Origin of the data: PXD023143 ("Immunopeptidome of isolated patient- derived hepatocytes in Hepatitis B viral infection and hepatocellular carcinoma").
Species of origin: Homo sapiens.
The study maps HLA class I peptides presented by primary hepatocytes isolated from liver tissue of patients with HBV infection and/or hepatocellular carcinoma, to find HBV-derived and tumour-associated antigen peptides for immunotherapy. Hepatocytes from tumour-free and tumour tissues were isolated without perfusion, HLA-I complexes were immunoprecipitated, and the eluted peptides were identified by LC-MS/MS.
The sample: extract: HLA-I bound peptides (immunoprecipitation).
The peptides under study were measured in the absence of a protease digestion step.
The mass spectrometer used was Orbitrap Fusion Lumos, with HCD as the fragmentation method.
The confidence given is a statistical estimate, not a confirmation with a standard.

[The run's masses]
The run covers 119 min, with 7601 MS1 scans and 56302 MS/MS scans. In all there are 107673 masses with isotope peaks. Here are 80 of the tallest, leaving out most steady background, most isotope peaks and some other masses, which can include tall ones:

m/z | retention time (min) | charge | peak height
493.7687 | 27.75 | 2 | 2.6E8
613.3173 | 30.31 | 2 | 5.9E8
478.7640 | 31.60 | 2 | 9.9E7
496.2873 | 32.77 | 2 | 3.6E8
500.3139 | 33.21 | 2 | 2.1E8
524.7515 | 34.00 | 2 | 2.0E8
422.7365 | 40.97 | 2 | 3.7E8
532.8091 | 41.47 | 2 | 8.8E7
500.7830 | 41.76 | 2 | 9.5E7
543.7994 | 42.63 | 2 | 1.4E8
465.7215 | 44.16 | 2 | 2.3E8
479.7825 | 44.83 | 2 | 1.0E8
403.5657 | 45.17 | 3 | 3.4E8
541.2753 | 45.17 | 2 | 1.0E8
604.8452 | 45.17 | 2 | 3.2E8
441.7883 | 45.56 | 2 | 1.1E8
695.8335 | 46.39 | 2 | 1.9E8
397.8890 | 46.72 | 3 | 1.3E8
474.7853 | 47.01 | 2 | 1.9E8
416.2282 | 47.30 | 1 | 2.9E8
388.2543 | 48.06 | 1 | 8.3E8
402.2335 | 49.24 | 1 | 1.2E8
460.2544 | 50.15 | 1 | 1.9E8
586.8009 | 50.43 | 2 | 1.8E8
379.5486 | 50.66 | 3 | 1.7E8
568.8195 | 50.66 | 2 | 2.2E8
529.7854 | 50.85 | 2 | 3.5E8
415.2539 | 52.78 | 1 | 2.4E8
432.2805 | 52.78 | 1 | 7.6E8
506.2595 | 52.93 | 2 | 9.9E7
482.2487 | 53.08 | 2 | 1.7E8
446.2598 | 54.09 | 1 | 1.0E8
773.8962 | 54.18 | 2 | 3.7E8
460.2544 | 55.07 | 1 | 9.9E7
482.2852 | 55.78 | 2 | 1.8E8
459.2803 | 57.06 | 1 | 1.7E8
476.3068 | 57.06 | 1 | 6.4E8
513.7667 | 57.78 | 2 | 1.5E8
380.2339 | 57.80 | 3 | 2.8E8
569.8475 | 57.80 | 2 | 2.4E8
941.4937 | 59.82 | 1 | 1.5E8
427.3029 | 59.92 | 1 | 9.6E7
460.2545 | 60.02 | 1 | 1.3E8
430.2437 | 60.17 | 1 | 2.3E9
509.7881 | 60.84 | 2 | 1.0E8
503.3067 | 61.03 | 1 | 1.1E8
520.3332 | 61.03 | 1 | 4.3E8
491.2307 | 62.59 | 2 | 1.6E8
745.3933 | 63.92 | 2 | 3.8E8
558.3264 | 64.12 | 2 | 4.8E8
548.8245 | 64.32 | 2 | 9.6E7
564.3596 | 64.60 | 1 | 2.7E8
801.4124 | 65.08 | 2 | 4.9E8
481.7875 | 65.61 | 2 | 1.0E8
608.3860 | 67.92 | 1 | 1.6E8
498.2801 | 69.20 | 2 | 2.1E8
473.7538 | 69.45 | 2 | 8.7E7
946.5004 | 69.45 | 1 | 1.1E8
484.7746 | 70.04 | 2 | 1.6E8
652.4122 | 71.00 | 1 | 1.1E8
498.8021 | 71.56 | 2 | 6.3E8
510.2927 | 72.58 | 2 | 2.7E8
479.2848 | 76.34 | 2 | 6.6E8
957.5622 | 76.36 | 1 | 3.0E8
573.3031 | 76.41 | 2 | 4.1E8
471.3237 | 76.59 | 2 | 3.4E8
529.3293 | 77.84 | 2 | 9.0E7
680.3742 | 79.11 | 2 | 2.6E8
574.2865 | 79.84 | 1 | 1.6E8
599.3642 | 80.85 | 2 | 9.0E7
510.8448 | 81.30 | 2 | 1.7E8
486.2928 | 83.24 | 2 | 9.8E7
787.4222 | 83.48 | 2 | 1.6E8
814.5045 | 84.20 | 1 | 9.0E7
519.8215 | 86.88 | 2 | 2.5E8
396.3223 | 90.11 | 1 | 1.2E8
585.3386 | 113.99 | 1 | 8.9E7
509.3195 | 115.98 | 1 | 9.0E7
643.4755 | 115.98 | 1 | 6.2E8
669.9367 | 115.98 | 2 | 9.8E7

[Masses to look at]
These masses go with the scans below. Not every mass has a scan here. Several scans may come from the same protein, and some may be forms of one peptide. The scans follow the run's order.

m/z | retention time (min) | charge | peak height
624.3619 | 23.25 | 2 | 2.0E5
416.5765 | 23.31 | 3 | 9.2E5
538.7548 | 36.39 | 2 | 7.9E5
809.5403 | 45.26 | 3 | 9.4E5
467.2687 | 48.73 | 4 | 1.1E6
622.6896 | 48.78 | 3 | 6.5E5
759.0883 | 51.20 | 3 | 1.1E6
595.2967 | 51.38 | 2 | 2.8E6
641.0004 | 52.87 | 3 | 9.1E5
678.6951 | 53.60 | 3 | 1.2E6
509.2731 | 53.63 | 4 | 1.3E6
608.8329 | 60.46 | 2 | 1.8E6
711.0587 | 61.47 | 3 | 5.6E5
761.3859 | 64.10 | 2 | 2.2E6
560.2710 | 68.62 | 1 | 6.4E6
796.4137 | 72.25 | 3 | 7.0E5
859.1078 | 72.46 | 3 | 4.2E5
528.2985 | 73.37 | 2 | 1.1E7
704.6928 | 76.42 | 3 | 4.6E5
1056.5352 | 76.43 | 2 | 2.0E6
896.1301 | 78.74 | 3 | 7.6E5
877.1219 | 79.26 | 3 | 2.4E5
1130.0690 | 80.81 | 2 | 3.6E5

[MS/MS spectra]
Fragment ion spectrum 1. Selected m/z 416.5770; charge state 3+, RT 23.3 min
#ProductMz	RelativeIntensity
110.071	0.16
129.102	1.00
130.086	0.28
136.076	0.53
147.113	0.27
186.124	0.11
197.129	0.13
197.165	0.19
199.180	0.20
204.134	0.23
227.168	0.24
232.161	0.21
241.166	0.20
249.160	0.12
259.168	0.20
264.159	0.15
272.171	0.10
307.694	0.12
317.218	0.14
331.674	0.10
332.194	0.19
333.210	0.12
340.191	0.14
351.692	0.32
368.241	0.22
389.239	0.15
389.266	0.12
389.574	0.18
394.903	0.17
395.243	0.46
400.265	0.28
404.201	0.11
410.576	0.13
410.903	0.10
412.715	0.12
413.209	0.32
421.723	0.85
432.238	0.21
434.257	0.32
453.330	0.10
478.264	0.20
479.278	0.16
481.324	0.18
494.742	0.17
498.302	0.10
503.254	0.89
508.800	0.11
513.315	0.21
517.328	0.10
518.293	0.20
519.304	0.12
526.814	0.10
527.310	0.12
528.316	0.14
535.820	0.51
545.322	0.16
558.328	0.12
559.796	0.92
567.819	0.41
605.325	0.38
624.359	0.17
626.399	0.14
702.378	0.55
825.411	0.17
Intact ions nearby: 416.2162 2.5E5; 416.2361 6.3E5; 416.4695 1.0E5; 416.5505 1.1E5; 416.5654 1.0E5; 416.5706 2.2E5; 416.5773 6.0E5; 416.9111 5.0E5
Likeliest peptide: IIRDKGTM(+15.99)LGK
Certainty: 0.90
Other possibilities: n/a
Explained peaks: 129.10 (y1-18) | 130.09 (y1-17) | 147.11 (y1) | 186.12 (y2-18) | 199.18 (a2) | 204.13 (y2) | 317.22 (y3) | 333.21 (b6-18^2) | 395.24 (prec-64^3) | 410.58 (prec-18^3) | 410.90 (prec-17^3) | 498.30 (b4) | 535.82 (y10-64^2) | 558.33 (y6-64) | 567.82 (y10^2) | 624.36 (prec^2) | 626.40 (b5)

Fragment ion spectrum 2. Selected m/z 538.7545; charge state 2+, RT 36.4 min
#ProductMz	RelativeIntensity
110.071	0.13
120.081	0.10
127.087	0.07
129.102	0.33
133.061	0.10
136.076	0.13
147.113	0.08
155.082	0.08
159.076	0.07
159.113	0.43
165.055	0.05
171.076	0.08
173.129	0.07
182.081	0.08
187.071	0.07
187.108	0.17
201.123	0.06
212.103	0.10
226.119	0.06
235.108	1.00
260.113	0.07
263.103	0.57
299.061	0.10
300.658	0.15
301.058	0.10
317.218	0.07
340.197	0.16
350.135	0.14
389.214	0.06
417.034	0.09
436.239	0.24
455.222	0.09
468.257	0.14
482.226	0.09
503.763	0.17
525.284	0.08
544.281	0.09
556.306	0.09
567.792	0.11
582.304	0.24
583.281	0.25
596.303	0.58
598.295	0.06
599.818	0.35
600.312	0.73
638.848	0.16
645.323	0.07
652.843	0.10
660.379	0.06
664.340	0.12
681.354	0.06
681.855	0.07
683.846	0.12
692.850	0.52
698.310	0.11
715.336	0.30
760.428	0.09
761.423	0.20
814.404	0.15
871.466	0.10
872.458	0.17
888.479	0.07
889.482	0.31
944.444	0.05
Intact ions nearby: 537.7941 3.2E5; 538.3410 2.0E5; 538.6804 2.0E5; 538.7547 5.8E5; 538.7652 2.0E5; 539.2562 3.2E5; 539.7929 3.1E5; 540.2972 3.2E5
Likeliest peptide: DFVDPNKQN
Certainty: 0.99
Other possibilities: n/a
Explained peaks: 120.08 (immonium F) | 133.06 (y1) | 235.11 (a2) | 263.10 (b2) | 300.66 (y5^2) | 340.20 (internal PNK) | 389.21 (y3) | 455.22 (internal DPNK) | 468.26 (internal PNKQ) | 583.28 (y5-17) | 600.31 (y5) | 698.31 (y6-17) | 715.34 (y6) | 814.40 (y7) | 944.44 (b8)

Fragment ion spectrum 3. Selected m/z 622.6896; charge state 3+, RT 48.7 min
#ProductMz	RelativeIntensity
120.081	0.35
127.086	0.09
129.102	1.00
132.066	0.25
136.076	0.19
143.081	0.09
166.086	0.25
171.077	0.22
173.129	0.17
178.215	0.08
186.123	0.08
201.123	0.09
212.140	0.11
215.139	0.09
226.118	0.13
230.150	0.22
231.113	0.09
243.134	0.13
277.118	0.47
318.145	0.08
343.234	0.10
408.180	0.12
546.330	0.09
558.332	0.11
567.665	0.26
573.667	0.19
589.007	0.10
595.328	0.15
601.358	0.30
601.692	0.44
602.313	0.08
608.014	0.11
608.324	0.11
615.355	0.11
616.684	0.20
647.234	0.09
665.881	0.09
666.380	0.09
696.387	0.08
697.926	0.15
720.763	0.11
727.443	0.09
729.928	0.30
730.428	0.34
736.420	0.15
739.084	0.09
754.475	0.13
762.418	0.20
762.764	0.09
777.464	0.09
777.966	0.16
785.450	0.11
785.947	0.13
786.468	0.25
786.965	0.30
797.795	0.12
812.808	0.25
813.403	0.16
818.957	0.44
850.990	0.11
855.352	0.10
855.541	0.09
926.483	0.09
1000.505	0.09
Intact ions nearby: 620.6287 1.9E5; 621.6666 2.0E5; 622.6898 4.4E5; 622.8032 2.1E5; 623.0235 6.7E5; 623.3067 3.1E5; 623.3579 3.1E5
Likeliest peptide: TKIIRDKGTM(+15.99)LGKIEF
Certainty: 0.99
Other possibilities: n/a
Explained peaks: 120.08 (immonium F) | 166.09 (y1) | 212.14 (b2-18) | 230.15 (b2) | 277.12 (y2-18) | 343.23 (b3) | 589.01 (y15^3) | 601.36 (prec-64^3) | 601.69 (prec-64^3+i) | 616.68 (prec-18^3) | 665.88 (b12^2) | 666.38 (b12^2+i) | 727.44 (b6) | 729.93 (b13^2) | 730.43 (b13^2+i) | 762.42 (y13^2) | 777.46 (b14-18^2) | 777.97 (b14-18^2+i) | 786.47 (b14^2) | 786.97 (b14^2+i) | 818.96 (y14^2) | 850.99 (b15^2) | 855.54 (b7)

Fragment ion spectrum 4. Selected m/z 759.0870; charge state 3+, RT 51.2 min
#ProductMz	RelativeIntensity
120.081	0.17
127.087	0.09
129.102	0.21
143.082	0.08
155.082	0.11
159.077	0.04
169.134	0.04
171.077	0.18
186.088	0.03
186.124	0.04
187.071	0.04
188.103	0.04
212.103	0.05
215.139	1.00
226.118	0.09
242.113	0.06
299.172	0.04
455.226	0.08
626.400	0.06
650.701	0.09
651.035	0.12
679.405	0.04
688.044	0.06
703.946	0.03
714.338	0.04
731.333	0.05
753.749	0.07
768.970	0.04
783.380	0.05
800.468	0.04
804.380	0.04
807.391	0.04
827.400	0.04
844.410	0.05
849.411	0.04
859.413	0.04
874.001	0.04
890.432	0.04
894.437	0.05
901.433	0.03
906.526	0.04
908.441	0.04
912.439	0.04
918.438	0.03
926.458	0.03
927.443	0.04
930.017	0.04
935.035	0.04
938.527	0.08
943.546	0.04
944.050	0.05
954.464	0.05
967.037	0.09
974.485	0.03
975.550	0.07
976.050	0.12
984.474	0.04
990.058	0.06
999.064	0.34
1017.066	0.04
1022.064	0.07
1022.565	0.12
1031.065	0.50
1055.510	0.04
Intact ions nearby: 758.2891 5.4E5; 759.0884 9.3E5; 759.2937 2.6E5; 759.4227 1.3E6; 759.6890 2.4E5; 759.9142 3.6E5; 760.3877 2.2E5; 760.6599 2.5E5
Likeliest peptide: KIIRDKGTM(+15.99)LGKIEFEGQPV
Certainty: 0.90
Other possibilities: n/a
Explained peaks: 120.08 (immonium F) | 159.08 (internal GT) | 169.13 (b3-18^2) | 186.09 (internal GQ) | 186.12 (internal KG) | 187.07 (internal EG) | 215.14 (y2) | 226.12 (internal QP) | 626.40 (b5) | 679.41 (b12^2) | 800.47 (b14^2) | 874.00 (b15^2) | 901.43 (y8-17) | 930.02 (b16-17^2) | 938.53 (b16^2) | 967.04 (b17^2) | 1022.06 (b18-18^2) | 1022.57 (b18-18^2+i) | 1031.07 (b18^2)

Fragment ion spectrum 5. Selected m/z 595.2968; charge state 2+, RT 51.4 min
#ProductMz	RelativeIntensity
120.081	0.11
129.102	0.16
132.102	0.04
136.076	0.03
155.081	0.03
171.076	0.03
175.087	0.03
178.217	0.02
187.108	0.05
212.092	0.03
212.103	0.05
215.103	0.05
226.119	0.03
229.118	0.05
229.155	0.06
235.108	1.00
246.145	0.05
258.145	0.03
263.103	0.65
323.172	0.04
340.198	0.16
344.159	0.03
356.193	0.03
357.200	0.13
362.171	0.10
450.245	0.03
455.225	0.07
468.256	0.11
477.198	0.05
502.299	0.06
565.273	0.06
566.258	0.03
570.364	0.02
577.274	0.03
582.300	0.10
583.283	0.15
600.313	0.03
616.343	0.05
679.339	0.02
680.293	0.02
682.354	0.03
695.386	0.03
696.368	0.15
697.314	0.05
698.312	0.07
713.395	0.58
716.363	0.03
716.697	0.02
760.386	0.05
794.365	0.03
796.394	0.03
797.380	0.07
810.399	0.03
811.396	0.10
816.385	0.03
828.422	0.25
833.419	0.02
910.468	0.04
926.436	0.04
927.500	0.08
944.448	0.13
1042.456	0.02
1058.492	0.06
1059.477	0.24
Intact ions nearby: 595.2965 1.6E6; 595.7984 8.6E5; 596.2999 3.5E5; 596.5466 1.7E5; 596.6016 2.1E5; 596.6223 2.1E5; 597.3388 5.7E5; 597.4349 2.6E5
Against scan 2, the neutral mass is about 113.08 Da heavier. The peaks in common include scan 2's b2 and b8. Shifted by that mass, divided by the ion's charge: scan 2's y1 to 246.15 (y2 here), y3 to 502.30 (y4 here), y5 to 713.40 (y6 here), y5^2 to 357.20 (y6^2 here), y6 to 828.42 (y7 here).
Likeliest peptide: DFVDPNKQNL
Certainty: 0.99
Other possibilities: n/a
Explained peaks: 120.08 (immonium F) | 132.10 (y1) | 187.11 (internal VD-28) | 212.10 (internal PN) | 215.10 (internal VD) | 229.12 (y2-17) | 235.11 (a2) | 246.15 (y2) | 263.10 (b2) | 340.20 (internal PNK) | 344.16 (b3-18) | 356.19 (y3-18) | 357.20 (y6^2) | 362.17 (b3) | 455.23 (internal DPNK) | 468.26 (internal PNKQ) | 477.20 (b4) | 502.30 (y4) | 582.30 (internal PNKQN) | 616.34 (y5) | 696.37 (y6-17) | 713.40 (y6) | 811.40 (y7-17) | 816.39 (b7) | 828.42 (y7) | 910.47 (y8-17) | 926.44 (b8-18) | 944.45 (b8) | 1058.49 (b9)

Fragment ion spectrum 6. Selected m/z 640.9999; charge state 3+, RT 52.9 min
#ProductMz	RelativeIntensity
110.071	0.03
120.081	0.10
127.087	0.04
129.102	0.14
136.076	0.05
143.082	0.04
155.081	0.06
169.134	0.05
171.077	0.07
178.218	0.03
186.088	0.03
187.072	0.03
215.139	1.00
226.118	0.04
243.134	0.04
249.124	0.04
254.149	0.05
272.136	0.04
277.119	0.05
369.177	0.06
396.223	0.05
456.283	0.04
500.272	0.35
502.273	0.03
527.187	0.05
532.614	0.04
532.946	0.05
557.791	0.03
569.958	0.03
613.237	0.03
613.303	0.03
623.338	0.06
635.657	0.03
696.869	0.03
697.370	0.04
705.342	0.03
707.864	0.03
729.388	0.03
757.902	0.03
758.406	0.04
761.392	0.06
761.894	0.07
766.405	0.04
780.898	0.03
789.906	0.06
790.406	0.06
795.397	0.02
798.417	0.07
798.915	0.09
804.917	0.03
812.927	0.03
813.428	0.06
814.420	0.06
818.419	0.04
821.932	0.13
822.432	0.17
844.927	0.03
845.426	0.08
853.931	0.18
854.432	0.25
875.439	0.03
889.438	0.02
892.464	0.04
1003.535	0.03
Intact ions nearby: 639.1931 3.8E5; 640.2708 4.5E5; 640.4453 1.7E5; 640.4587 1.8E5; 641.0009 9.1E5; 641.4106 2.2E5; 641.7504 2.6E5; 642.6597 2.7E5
Compared with scan 4, the neutral mass is about 354.26 Da lighter. Shared peaks include that scan's y2. Shifted by that mass, divided by the ion's charge: scan 4's b5 to 272.14 (b2 here), b12^2 to 502.27 (b9^2 here), b14^2 to 623.34 (b11^2 here), b15^2 to 696.87 (b12^2 here), b16^2 to 761.39 (b13^2 here).
Likeliest peptide: RDKGTM(+15.99)LGKIEFEGQPV
Certainty: 0.99
Other possibilities: n/a
Explained peaks: 120.08 (immonium F) | 215.14 (y2) | 272.14 (b2) | 502.27 (b9^2) | 623.34 (b11^2) | 696.87 (b12^2) | 697.37 (b12^2+i) | 705.34 (b6) | 761.39 (b13^2) | 761.89 (b13^2+i) | 780.90 (b14-18^2) | 789.91 (b14^2) | 790.41 (b14^2+i) | 818.42 (b7) | 844.93 (b15-18^2) | 845.43 (b15-17^2) | 853.93 (b15^2) | 854.43 (b15^2+i) | 875.44 (b8) | 1003.54 (b9)

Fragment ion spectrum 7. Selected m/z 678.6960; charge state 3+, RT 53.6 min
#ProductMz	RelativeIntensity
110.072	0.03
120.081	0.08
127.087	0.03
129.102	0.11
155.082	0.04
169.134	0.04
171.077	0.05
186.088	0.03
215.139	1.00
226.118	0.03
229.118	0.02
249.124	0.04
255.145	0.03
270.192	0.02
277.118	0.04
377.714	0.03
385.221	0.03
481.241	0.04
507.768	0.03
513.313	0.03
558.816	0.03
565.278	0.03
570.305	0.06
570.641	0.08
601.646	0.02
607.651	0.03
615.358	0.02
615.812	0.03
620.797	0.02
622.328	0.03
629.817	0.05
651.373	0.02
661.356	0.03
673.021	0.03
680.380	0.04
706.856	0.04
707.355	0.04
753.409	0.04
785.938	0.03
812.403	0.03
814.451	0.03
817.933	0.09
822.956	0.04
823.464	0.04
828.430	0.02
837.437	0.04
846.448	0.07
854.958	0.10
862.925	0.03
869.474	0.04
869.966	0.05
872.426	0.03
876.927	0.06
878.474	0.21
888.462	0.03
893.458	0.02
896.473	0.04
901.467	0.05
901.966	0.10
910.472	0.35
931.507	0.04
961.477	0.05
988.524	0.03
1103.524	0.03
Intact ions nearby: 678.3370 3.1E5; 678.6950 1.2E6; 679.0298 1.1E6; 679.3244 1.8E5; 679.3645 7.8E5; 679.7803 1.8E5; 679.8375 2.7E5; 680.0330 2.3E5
Compared with scan 6, this peptide measures about 113.09 Da heavier. Shared peaks include scan 6's y2. Shifted by that mass, divided by the ion's charge: that scan's b2 to 385.22 (b3 here), b7 to 931.51 (b8 here), b8 to 988.52 (b9 here), b9^2 to 558.82 (b10^2 here), b12^2 to 753.41 (b13^2 here).
Likeliest peptide: IRDKGTM(+15.99)LGKIEFEGQPV
Certainty: 0.99
Other possibilities: n/a
Explained peaks: 120.08 (immonium F) | 127.09 (b2-17^2) | 186.09 (internal GQ) | 215.14 (y2) | 226.12 (internal QP) | 249.12 (internal EF-28) | 270.19 (b2) | 277.12 (internal EF) | 385.22 (b3) | 513.31 (b4) | 558.82 (b10^2) | 615.36 (b11^2) | 673.02 (prec-17^3) | 753.41 (b13^2) | 817.93 (b14^2) | 837.44 (b15-18^2) | 846.45 (b15^2) | 901.47 (b16-18^2) | 901.97 (b16-17^2) | 910.47 (b16^2) | 931.51 (b8) | 988.52 (b9)

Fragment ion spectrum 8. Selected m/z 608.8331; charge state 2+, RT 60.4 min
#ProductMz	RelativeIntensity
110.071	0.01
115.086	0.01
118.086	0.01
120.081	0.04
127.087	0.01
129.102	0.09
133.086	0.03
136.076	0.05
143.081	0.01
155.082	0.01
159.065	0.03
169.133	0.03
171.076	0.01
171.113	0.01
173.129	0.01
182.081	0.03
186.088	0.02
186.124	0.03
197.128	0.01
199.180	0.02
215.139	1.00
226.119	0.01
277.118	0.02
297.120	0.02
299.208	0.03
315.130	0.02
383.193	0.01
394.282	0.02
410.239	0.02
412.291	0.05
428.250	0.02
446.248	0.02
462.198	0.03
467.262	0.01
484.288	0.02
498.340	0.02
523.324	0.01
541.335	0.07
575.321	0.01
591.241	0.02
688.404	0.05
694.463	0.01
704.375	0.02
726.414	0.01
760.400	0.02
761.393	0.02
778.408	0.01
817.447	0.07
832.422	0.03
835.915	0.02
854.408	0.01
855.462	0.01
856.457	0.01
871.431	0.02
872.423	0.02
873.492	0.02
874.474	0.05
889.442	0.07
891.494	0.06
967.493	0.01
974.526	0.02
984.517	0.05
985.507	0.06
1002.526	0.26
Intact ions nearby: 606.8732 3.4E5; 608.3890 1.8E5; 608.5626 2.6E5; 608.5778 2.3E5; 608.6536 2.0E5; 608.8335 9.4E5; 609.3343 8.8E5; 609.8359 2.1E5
Compared with scan 6, this peptide measures about 704.33 Da lighter. Shared peaks include scan 6's y2. Shifted by that mass: scan 6's b8 to 171.11 (b2 here), b9 to 299.21 (b3 here).
Likeliest peptide: LGKIEFEGQPV
Certainty: 0.99
Other possibilities: n/a
Explained peaks: 118.09 (y1) | 120.08 (immonium F) | 171.11 (b2) | 186.09 (internal GQ) | 186.12 (internal GK) | 197.13 (y2-18) | 215.14 (y2) | 226.12 (internal QP) | 277.12 (internal EF) | 297.12 (internal EGQ-18) | 299.21 (b3) | 315.13 (internal EGQ) | 383.19 (y4-17) | 394.28 (b4-18) | 412.29 (b4) | 428.25 (internal GKIE) | 462.20 (internal FEGQ) | 523.32 (b5-18) | 541.34 (b5) | 688.40 (b6) | 817.45 (b7) | 856.46 (b8-18) | 874.47 (b8) | 974.53 (a9) | 984.52 (b9-18) | 985.51 (b9-17) | 1002.53 (b9)

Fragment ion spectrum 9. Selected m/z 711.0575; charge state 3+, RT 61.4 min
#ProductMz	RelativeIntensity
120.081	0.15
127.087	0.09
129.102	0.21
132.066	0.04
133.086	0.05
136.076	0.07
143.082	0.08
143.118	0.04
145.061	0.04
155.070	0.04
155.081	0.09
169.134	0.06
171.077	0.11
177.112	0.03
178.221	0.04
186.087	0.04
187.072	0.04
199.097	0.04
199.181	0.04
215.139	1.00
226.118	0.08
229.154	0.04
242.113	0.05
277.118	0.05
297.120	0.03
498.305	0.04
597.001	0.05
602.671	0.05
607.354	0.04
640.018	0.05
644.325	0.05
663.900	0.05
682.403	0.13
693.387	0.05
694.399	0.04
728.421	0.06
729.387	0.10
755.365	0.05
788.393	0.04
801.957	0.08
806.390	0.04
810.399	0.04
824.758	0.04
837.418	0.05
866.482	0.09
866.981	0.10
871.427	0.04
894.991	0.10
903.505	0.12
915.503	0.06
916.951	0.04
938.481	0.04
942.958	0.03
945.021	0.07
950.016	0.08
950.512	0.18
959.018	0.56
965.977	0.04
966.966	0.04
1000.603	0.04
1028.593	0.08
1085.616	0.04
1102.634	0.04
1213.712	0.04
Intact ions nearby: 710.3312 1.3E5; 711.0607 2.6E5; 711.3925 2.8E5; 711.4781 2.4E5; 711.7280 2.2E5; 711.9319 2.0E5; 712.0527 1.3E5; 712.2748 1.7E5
Compared with scan 8, the neutral mass is about 914.50 Da heavier. Recurring here: scan 8's y2. Shifted by that mass: scan 8's b2 to 1085.62 (b10 here), b3 to 1213.71 (b11 here).
Likeliest peptide: IIRDKGTMLGKIEFEGQPV
Certainty: 0.99
Other possibilities: n/a
Explained peaks: 120.08 (immonium F) | 186.09 (internal GQ) | 187.07 (internal EG) | 199.18 (a2) | 215.14 (y2) | 226.12 (internal QP) | 277.12 (internal EF) | 498.31 (b4) | 607.35 (b11^2) | 663.90 (b12^2) | 728.42 (b13^2) | 801.96 (b14^2) | 866.48 (b15^2) | 866.98 (b15^2+i) | 894.99 (b16^2) | 915.50 (b8) | 950.02 (b17-18^2) | 950.51 (b17-17^2) | 959.02 (b17^2) | 1000.60 (a9) | 1028.59 (b9) | 1085.62 (b10) | 1213.71 (b11)

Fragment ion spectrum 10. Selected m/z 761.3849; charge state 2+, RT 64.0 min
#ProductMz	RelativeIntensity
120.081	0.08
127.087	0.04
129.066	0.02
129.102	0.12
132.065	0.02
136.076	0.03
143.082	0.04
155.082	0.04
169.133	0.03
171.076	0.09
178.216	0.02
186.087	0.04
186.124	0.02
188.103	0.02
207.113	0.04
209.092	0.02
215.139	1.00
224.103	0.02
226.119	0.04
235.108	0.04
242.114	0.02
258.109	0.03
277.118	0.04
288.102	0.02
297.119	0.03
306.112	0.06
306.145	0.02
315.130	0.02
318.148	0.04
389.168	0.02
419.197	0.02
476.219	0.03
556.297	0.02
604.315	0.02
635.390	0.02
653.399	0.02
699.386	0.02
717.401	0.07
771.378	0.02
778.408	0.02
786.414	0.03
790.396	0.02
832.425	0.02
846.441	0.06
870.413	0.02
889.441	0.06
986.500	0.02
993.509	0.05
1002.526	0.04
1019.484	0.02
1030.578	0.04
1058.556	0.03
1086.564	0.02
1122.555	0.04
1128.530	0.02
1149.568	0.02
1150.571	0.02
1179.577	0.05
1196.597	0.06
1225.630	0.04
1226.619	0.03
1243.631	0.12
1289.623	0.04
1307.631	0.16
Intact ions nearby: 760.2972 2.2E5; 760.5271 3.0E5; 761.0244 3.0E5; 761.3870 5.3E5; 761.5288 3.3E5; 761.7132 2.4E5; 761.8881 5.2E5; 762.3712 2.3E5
Relative to scan 6, the neutral mass is about 399.22 Da lighter. The peaks in common include scan 6's y2. Moved by the same mass: that scan's b6 to 306.11 (b3 here), b7 to 419.20 (b4 here), b8 to 476.22 (b5 here), b9 to 604.32 (b6 here).
Likeliest peptide: GTM(+15.99)LGKIEFEGQPV
Certainty: 0.99
Other possibilities: n/a
Explained peaks: 120.08 (immonium F) | 186.09 (internal GQ) | 186.12 (internal GK) | 215.14 (y2) | 226.12 (internal QP) | 242.11 (b3-64) | 277.12 (internal EF) | 288.10 (b3-18) | 297.12 (internal EGQ-18) | 306.11 (b3) | 315.13 (internal EGQ) | 318.15 (internal M(+15.99)LG) | 419.20 (b4) | 476.22 (b5) | 604.32 (b6) | 653.40 (b7-64) | 699.39 (b7-18) | 717.40 (b7) | 846.44 (b8) | 993.51 (b9) | 1058.56 (b10-64) | 1122.56 (b10) | 1179.58 (b11) | 1243.63 (b12-64) | 1289.62 (b12-18) | 1307.63 (b12)

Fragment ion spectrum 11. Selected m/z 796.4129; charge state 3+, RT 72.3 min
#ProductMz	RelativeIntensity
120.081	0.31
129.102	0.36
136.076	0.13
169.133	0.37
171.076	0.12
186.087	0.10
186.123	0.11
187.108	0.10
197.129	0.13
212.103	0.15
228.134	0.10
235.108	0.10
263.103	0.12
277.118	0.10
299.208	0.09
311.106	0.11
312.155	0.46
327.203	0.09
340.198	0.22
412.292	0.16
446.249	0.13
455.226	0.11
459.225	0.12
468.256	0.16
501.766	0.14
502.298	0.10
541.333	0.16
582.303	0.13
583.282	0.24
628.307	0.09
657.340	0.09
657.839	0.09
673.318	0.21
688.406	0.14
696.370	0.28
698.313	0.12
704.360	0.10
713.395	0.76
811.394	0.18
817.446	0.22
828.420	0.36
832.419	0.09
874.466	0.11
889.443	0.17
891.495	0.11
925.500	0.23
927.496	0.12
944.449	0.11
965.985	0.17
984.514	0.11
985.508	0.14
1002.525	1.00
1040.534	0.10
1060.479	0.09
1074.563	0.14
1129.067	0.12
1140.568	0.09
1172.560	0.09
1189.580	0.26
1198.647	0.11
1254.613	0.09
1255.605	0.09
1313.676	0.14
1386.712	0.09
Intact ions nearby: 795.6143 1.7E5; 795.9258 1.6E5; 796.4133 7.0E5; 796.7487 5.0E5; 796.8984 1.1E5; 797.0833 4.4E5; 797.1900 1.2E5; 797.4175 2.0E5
Relative to scan 8, this peptide measures about 1170.57 Da heavier. The peaks in common include that scan's b3, b4, b5, b6, b7, b8 and b9.
Likeliest peptide: LGKIEFEGQPVDFVDPNKQNL
Certainty: 0.99
Other possibilities: n/a
Explained peaks: 120.08 (immonium F) | 169.13 (internal PV-28) | 186.09 (internal GQ) | 186.12 (internal GK) | 197.13 (internal PV) | 212.10 (internal PN) | 228.13 (y2-18) | 235.11 (internal DF-28) | 263.10 (internal DF) | 277.12 (internal EF) | 299.21 (b3) | 312.16 (internal PVD) | 340.20 (internal PNK) | 412.29 (b4) | 455.23 (internal DPNK) | 459.23 (internal PVDF) | 468.26 (internal PNKQ) | 501.77 (b9^2) | 502.30 (y4) | 541.33 (b5) | 582.30 (internal PNKQN) | 657.34 (b12^2) | 657.84 (b12^2+i) | 673.32 (internal PVDFVD) | 688.41 (b6) | 696.37 (y6-17) | 713.40 (y6) | 811.39 (y7-17) | 817.45 (b7) | 828.42 (y7) | 874.47 (b8) | 927.50 (y8) | 984.51 (b9-18) | 1002.53 (b9) | 1074.56 (y9) | 1129.07 (y20-17^2) | 1172.56 (y10-17) | 1189.58 (y10) | 1198.65 (b11) | 1313.68 (b12)

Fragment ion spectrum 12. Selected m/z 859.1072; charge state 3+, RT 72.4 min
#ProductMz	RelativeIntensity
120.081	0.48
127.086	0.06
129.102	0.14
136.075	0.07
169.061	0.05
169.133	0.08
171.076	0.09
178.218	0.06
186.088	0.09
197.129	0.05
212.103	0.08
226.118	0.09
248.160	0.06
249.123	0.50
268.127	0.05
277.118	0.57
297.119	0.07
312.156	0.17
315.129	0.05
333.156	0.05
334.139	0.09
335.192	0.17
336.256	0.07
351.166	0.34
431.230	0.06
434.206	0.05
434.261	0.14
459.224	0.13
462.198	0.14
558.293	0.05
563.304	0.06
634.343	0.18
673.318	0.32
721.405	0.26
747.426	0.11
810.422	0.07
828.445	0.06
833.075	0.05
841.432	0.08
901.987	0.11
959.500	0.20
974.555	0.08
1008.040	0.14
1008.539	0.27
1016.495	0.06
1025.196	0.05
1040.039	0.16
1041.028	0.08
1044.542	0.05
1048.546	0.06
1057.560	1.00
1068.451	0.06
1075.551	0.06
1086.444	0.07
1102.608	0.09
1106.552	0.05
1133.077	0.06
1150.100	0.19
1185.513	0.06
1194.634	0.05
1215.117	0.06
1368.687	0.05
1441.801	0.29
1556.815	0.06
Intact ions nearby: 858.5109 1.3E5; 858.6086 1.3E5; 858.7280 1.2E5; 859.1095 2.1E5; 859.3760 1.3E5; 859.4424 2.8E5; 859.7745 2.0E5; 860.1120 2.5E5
Likeliest peptide: FEGQPVDFVDPNKQNLIAEVSTK
Certainty: 0.99
Other possibilities: n/a
Explained peaks: 120.08 (immonium F) | 129.10 (y1-18) | 169.13 (internal PV-28) | 186.09 (internal GQ) | 197.13 (internal PV) | 212.10 (internal PN) | 226.12 (internal QP) | 248.16 (y2) | 249.12 (a2) | 277.12 (b2) | 297.12 (internal EGQ-18) | 312.16 (internal PVD) | 315.13 (internal EGQ) | 334.14 (b3) | 335.19 (y3) | 434.21 (a4) | 434.26 (y4) | 459.22 (internal PVDF) | 462.20 (b4) | 558.29 (internal PVDFV) | 563.30 (y5) | 634.34 (y6) | 673.32 (internal PVDFVD) | 721.41 (y13^2) | 747.43 (y7) | 828.45 (y15^2) | 901.99 (y16^2) | 959.50 (y17^2) | 974.56 (y9) | 1048.55 (y19-18^2) | 1057.56 (y19^2) | 1102.61 (y10) | 1150.10 (y21^2) | 1441.80 (y13) | 1556.82 (y14)

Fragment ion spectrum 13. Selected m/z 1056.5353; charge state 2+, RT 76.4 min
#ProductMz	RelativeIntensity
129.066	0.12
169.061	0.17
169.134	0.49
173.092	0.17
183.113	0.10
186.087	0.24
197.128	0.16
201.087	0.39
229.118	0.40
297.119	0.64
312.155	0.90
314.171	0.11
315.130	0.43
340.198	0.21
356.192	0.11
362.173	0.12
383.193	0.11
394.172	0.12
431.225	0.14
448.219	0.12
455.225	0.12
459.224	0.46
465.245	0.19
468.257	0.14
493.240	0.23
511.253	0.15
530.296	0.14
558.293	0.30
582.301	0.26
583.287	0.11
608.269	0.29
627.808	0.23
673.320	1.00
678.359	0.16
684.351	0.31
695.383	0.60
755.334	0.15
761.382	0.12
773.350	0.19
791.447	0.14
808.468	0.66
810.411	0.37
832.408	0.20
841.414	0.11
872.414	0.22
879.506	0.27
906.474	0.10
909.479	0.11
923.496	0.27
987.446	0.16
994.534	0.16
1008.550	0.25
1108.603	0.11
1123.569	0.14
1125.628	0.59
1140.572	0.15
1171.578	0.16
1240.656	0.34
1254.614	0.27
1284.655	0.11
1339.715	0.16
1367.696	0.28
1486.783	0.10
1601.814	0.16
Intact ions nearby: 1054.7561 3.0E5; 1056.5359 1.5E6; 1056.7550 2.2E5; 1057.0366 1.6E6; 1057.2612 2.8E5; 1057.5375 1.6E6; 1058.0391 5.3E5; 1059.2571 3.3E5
Likeliest peptide: EGQPVDFVDPNKQNLIAEV
Certainty: 0.90
Other possibilities: n/a
Explained peaks: 169.06 (b2-18) | 229.12 (y2-18) | 297.12 (b3-18) | 312.16 (internal PVD) | 314.17 (internal IAE) | 315.13 (b3) | 340.20 (internal PNK) | 356.19 (internal QNL) | 362.17 (internal VDF) | 394.17 (b4-18) | 455.23 (internal DPNK) | 459.22 (internal PVDF) | 468.26 (internal PNKQ) | 493.24 (b5-18) | 511.25 (b5) | 558.29 (internal PVDFV) | 582.30 (internal PNKQN) | 608.27 (b6-18) | 673.32 (internal PVDFVD) | 695.38 (internal PNKQNL) | 755.33 (b7-18) | 773.35 (b7) | 832.41 (b15-18^2) | 841.41 (b15^2) | 872.41 (b8) | 987.45 (b9) | 1108.60 (y10-17) | 1125.63 (y10) | 1240.66 (y11) | 1339.72 (y12) | 1486.78 (y13) | 1601.81 (y14)

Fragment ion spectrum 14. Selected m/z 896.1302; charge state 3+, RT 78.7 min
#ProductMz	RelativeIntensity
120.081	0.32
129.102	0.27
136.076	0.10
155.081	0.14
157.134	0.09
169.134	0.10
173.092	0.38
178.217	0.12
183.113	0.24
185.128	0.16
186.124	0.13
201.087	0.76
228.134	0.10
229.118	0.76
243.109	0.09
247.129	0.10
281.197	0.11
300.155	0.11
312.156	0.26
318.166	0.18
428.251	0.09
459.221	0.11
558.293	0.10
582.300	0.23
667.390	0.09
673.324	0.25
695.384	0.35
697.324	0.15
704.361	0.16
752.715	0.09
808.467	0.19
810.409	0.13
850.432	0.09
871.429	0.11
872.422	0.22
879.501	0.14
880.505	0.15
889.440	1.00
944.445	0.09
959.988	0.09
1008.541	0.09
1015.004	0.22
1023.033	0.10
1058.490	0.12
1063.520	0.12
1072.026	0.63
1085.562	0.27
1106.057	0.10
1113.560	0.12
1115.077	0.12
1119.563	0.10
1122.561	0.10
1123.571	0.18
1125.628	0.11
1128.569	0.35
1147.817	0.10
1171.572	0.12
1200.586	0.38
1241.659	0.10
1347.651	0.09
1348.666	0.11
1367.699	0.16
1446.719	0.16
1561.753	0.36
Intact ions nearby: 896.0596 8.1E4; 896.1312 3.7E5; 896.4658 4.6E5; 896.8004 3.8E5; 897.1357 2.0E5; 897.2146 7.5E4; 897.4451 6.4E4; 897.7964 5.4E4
Relative to scan 13, the neutral mass is about 574.31 Da heavier. The peaks in common include that scan's y10. Moved by the same mass: scan 13's b3 to 889.44 (b8 here), b5 to 1085.56 (b10 here), b7 to 1347.65 (b12 here), b8 to 1446.72 (b13 here), b9 to 1561.75 (b14 here).
Likeliest peptide: GKIEFEGQPVDFVDPNKQNLIAEV
Certainty: 0.99
Other possibilities: n/a
Explained peaks: 120.08 (immonium F) | 157.13 (internal IA-28) | 173.09 (internal AE-28) | 185.13 (internal IA) | 186.12 (b2) | 201.09 (internal AE) | 228.13 (internal NL) | 229.12 (y2-18) | 243.11 (internal QN) | 247.13 (y2) | 281.20 (b3-18) | 300.16 (y3-18) | 312.16 (internal PVD) | 318.17 (y3) | 428.25 (b4) | 459.22 (internal PVDF) | 558.29 (b5-17) | 582.30 (internal PNKQN) | 673.32 (internal PVDFVD) | 695.38 (internal PNKQNL) | 704.36 (b6) | 871.43 (b8-18) | 872.42 (b8-17) | 889.44 (b8) | 1015.00 (b18^2) | 1063.52 (b19-17^2) | 1072.03 (b19^2) | 1085.56 (b10) | 1119.56 (b20-18^2) | 1125.63 (y10) | 1128.57 (b20^2) | 1200.59 (b11) | 1347.65 (b12) | 1348.67 (b12+i) | 1446.72 (b13) | 1561.75 (b14)

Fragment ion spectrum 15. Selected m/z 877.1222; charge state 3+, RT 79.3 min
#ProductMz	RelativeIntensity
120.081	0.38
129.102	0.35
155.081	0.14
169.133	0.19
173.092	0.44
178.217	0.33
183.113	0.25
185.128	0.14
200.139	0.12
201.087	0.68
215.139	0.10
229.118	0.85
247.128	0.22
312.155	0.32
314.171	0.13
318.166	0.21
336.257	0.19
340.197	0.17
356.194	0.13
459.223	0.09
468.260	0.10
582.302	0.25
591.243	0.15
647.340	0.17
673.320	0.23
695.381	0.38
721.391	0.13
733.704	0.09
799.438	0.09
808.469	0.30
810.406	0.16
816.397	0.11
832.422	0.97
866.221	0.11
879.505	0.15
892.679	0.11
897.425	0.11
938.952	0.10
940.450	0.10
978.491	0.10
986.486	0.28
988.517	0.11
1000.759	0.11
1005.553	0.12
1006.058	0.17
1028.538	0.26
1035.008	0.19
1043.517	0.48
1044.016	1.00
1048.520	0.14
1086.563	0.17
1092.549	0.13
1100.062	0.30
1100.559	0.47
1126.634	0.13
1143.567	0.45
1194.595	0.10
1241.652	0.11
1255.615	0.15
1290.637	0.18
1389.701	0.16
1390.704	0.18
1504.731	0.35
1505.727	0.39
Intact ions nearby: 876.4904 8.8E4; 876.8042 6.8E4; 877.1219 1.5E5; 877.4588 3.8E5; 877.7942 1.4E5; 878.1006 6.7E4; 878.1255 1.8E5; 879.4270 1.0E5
Against scan 14, this peptide measures about 57.02 Da lighter. Shared peaks include scan 14's y2 and y3. Moved by the same mass: that scan's b6 to 647.34 (b5 here), b8 to 832.42 (b7 here), b10 to 1028.54 (b9 here), b11 to 1143.57 (b10 here), b12 to 1290.64 (b11 here).
Likeliest peptide: KIEFEGQPVDFVDPNKQNLIAEV
Certainty: 0.99
Other possibilities: n/a
Explained peaks: 120.08 (immonium F) | 229.12 (y2-18) | 247.13 (y2) | 312.16 (internal PVD) | 314.17 (internal IAE) | 318.17 (y3) | 340.20 (internal PNK) | 356.19 (internal QNL) | 459.22 (internal PVDF) | 468.26 (internal PNKQ) | 582.30 (internal PNKQN) | 647.34 (b5) | 673.32 (internal PVDFVD) | 695.38 (internal PNKQNL) | 832.42 (b7) | 986.49 (b17^2) | 1028.54 (b9) | 1035.01 (b18-17^2) | 1043.52 (b18^2) | 1044.02 (b18^2+i) | 1100.06 (b19^2) | 1100.56 (b19^2+i) | 1143.57 (b10) | 1194.60 (y21^2) | 1290.64 (b11) | 1389.70 (b12) | 1390.70 (b12+i) | 1504.73 (b13) | 1505.73 (b13+i)

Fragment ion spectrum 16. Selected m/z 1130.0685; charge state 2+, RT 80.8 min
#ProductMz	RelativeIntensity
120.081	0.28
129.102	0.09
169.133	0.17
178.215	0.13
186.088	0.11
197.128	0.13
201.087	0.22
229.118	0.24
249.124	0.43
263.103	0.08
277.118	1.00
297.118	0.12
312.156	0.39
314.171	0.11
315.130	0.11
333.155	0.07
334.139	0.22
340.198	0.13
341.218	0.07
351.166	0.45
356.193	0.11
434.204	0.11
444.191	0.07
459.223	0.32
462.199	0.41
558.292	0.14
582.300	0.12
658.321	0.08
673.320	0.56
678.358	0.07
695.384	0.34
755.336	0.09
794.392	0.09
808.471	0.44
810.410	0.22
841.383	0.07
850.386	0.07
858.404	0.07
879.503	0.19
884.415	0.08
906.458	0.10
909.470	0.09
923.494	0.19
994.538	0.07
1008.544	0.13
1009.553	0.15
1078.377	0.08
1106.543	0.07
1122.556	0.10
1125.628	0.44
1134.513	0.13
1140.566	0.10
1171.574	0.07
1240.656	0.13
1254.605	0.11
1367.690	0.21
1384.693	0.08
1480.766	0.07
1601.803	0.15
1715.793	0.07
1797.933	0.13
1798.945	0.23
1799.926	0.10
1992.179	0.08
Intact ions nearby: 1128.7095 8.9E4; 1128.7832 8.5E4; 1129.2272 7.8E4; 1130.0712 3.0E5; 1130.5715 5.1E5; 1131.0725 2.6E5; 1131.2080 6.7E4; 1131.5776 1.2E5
Against scan 13, the neutral mass is about 147.07 Da heavier. Shared peaks include scan 13's y10, y11 and y14. Moved by the same mass: scan 13's b3 to 462.20 (b4 here), b5 to 658.32 (b6 here), b9 to 1134.51 (b10 here).
Likeliest peptide: FEGQPVDFVDPNKQNLIAEV
Certainty: 0.90
Other possibilities: n/a
Explained peaks: 120.08 (immonium F) | 229.12 (y2-18) | 249.12 (a2) | 277.12 (b2) | 297.12 (internal EGQ-18) | 312.16 (internal PVD) | 314.17 (internal IAE) | 315.13 (internal EGQ) | 334.14 (b3) | 340.20 (internal PNK) | 341.22 (internal NLI) | 356.19 (internal QNL) | 434.20 (a4) | 444.19 (b4-18) | 459.22 (internal PVDF) | 462.20 (b4) | 558.29 (internal PVDFV) | 582.30 (internal PNKQN) | 658.32 (b6) | 673.32 (internal PVDFVD) | 695.38 (internal PNKQNL) | 755.34 (b7-18) | 858.40 (b15^2) | 1125.63 (y10) | 1134.51 (b10) | 1240.66 (y11) | 1601.80 (y14) | 1715.79 (b15) | 1797.93 (y16) | 1798.95 (y16+i)

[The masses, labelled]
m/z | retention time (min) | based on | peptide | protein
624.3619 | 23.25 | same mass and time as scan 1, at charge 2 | IIRDKGTM(+15.99)LGK | CPS1
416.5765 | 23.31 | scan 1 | IIRDKGTM(+15.99)LGK | CPS1
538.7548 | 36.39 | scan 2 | DFVDPNKQN | CPS1
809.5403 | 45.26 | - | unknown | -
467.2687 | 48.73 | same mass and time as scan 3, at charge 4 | TKIIRDKGTM(+15.99)LGKIEF | CPS1
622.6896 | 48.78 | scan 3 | TKIIRDKGTM(+15.99)LGKIEF | CPS1
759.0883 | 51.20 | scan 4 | KIIRDKGTM(+15.99)LGKIEFEGQPV | CPS1
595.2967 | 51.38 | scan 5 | DFVDPNKQNL | CPS1
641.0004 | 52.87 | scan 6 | RDKGTM(+15.99)LGKIEFEGQPV | CPS1
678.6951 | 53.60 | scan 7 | IRDKGTM(+15.99)LGKIEFEGQPV | CPS1
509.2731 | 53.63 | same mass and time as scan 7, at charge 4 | IRDKGTM(+15.99)LGKIEFEGQPV | CPS1
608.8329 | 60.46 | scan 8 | LGKIEFEGQPV | CPS1
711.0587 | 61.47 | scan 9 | IIRDKGTMLGKIEFEGQPV | CPS1
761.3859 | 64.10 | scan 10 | GTM(+15.99)LGKIEFEGQPV | CPS1
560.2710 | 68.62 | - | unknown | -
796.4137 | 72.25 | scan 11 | LGKIEFEGQPVDFVDPNKQNL | CPS1
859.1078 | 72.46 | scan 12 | FEGQPVDFVDPNKQNLIAEVSTK | CPS1
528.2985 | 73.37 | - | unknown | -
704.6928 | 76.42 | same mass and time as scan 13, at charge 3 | EGQPVDFVDPNKQNLIAEV | CPS1
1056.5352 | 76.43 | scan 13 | EGQPVDFVDPNKQNLIAEV | CPS1
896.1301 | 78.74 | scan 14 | GKIEFEGQPVDFVDPNKQNLIAEV | CPS1
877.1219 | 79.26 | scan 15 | KIEFEGQPVDFVDPNKQNLIAEV | CPS1
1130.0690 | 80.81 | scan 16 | FEGQPVDFVDPNKQNLIAEV | CPS1

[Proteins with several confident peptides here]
- Scans 1, 2, 3, 4, 5, 6, 7, 8, 9, 10, 11, 12, 13, 14, 15 and 16: 16 peptides of Carbamoyl-phosphate synthase [ammonia], mitochondrial (CPS1, P31327). These scans cover residues 170-207 of its 1500 residues.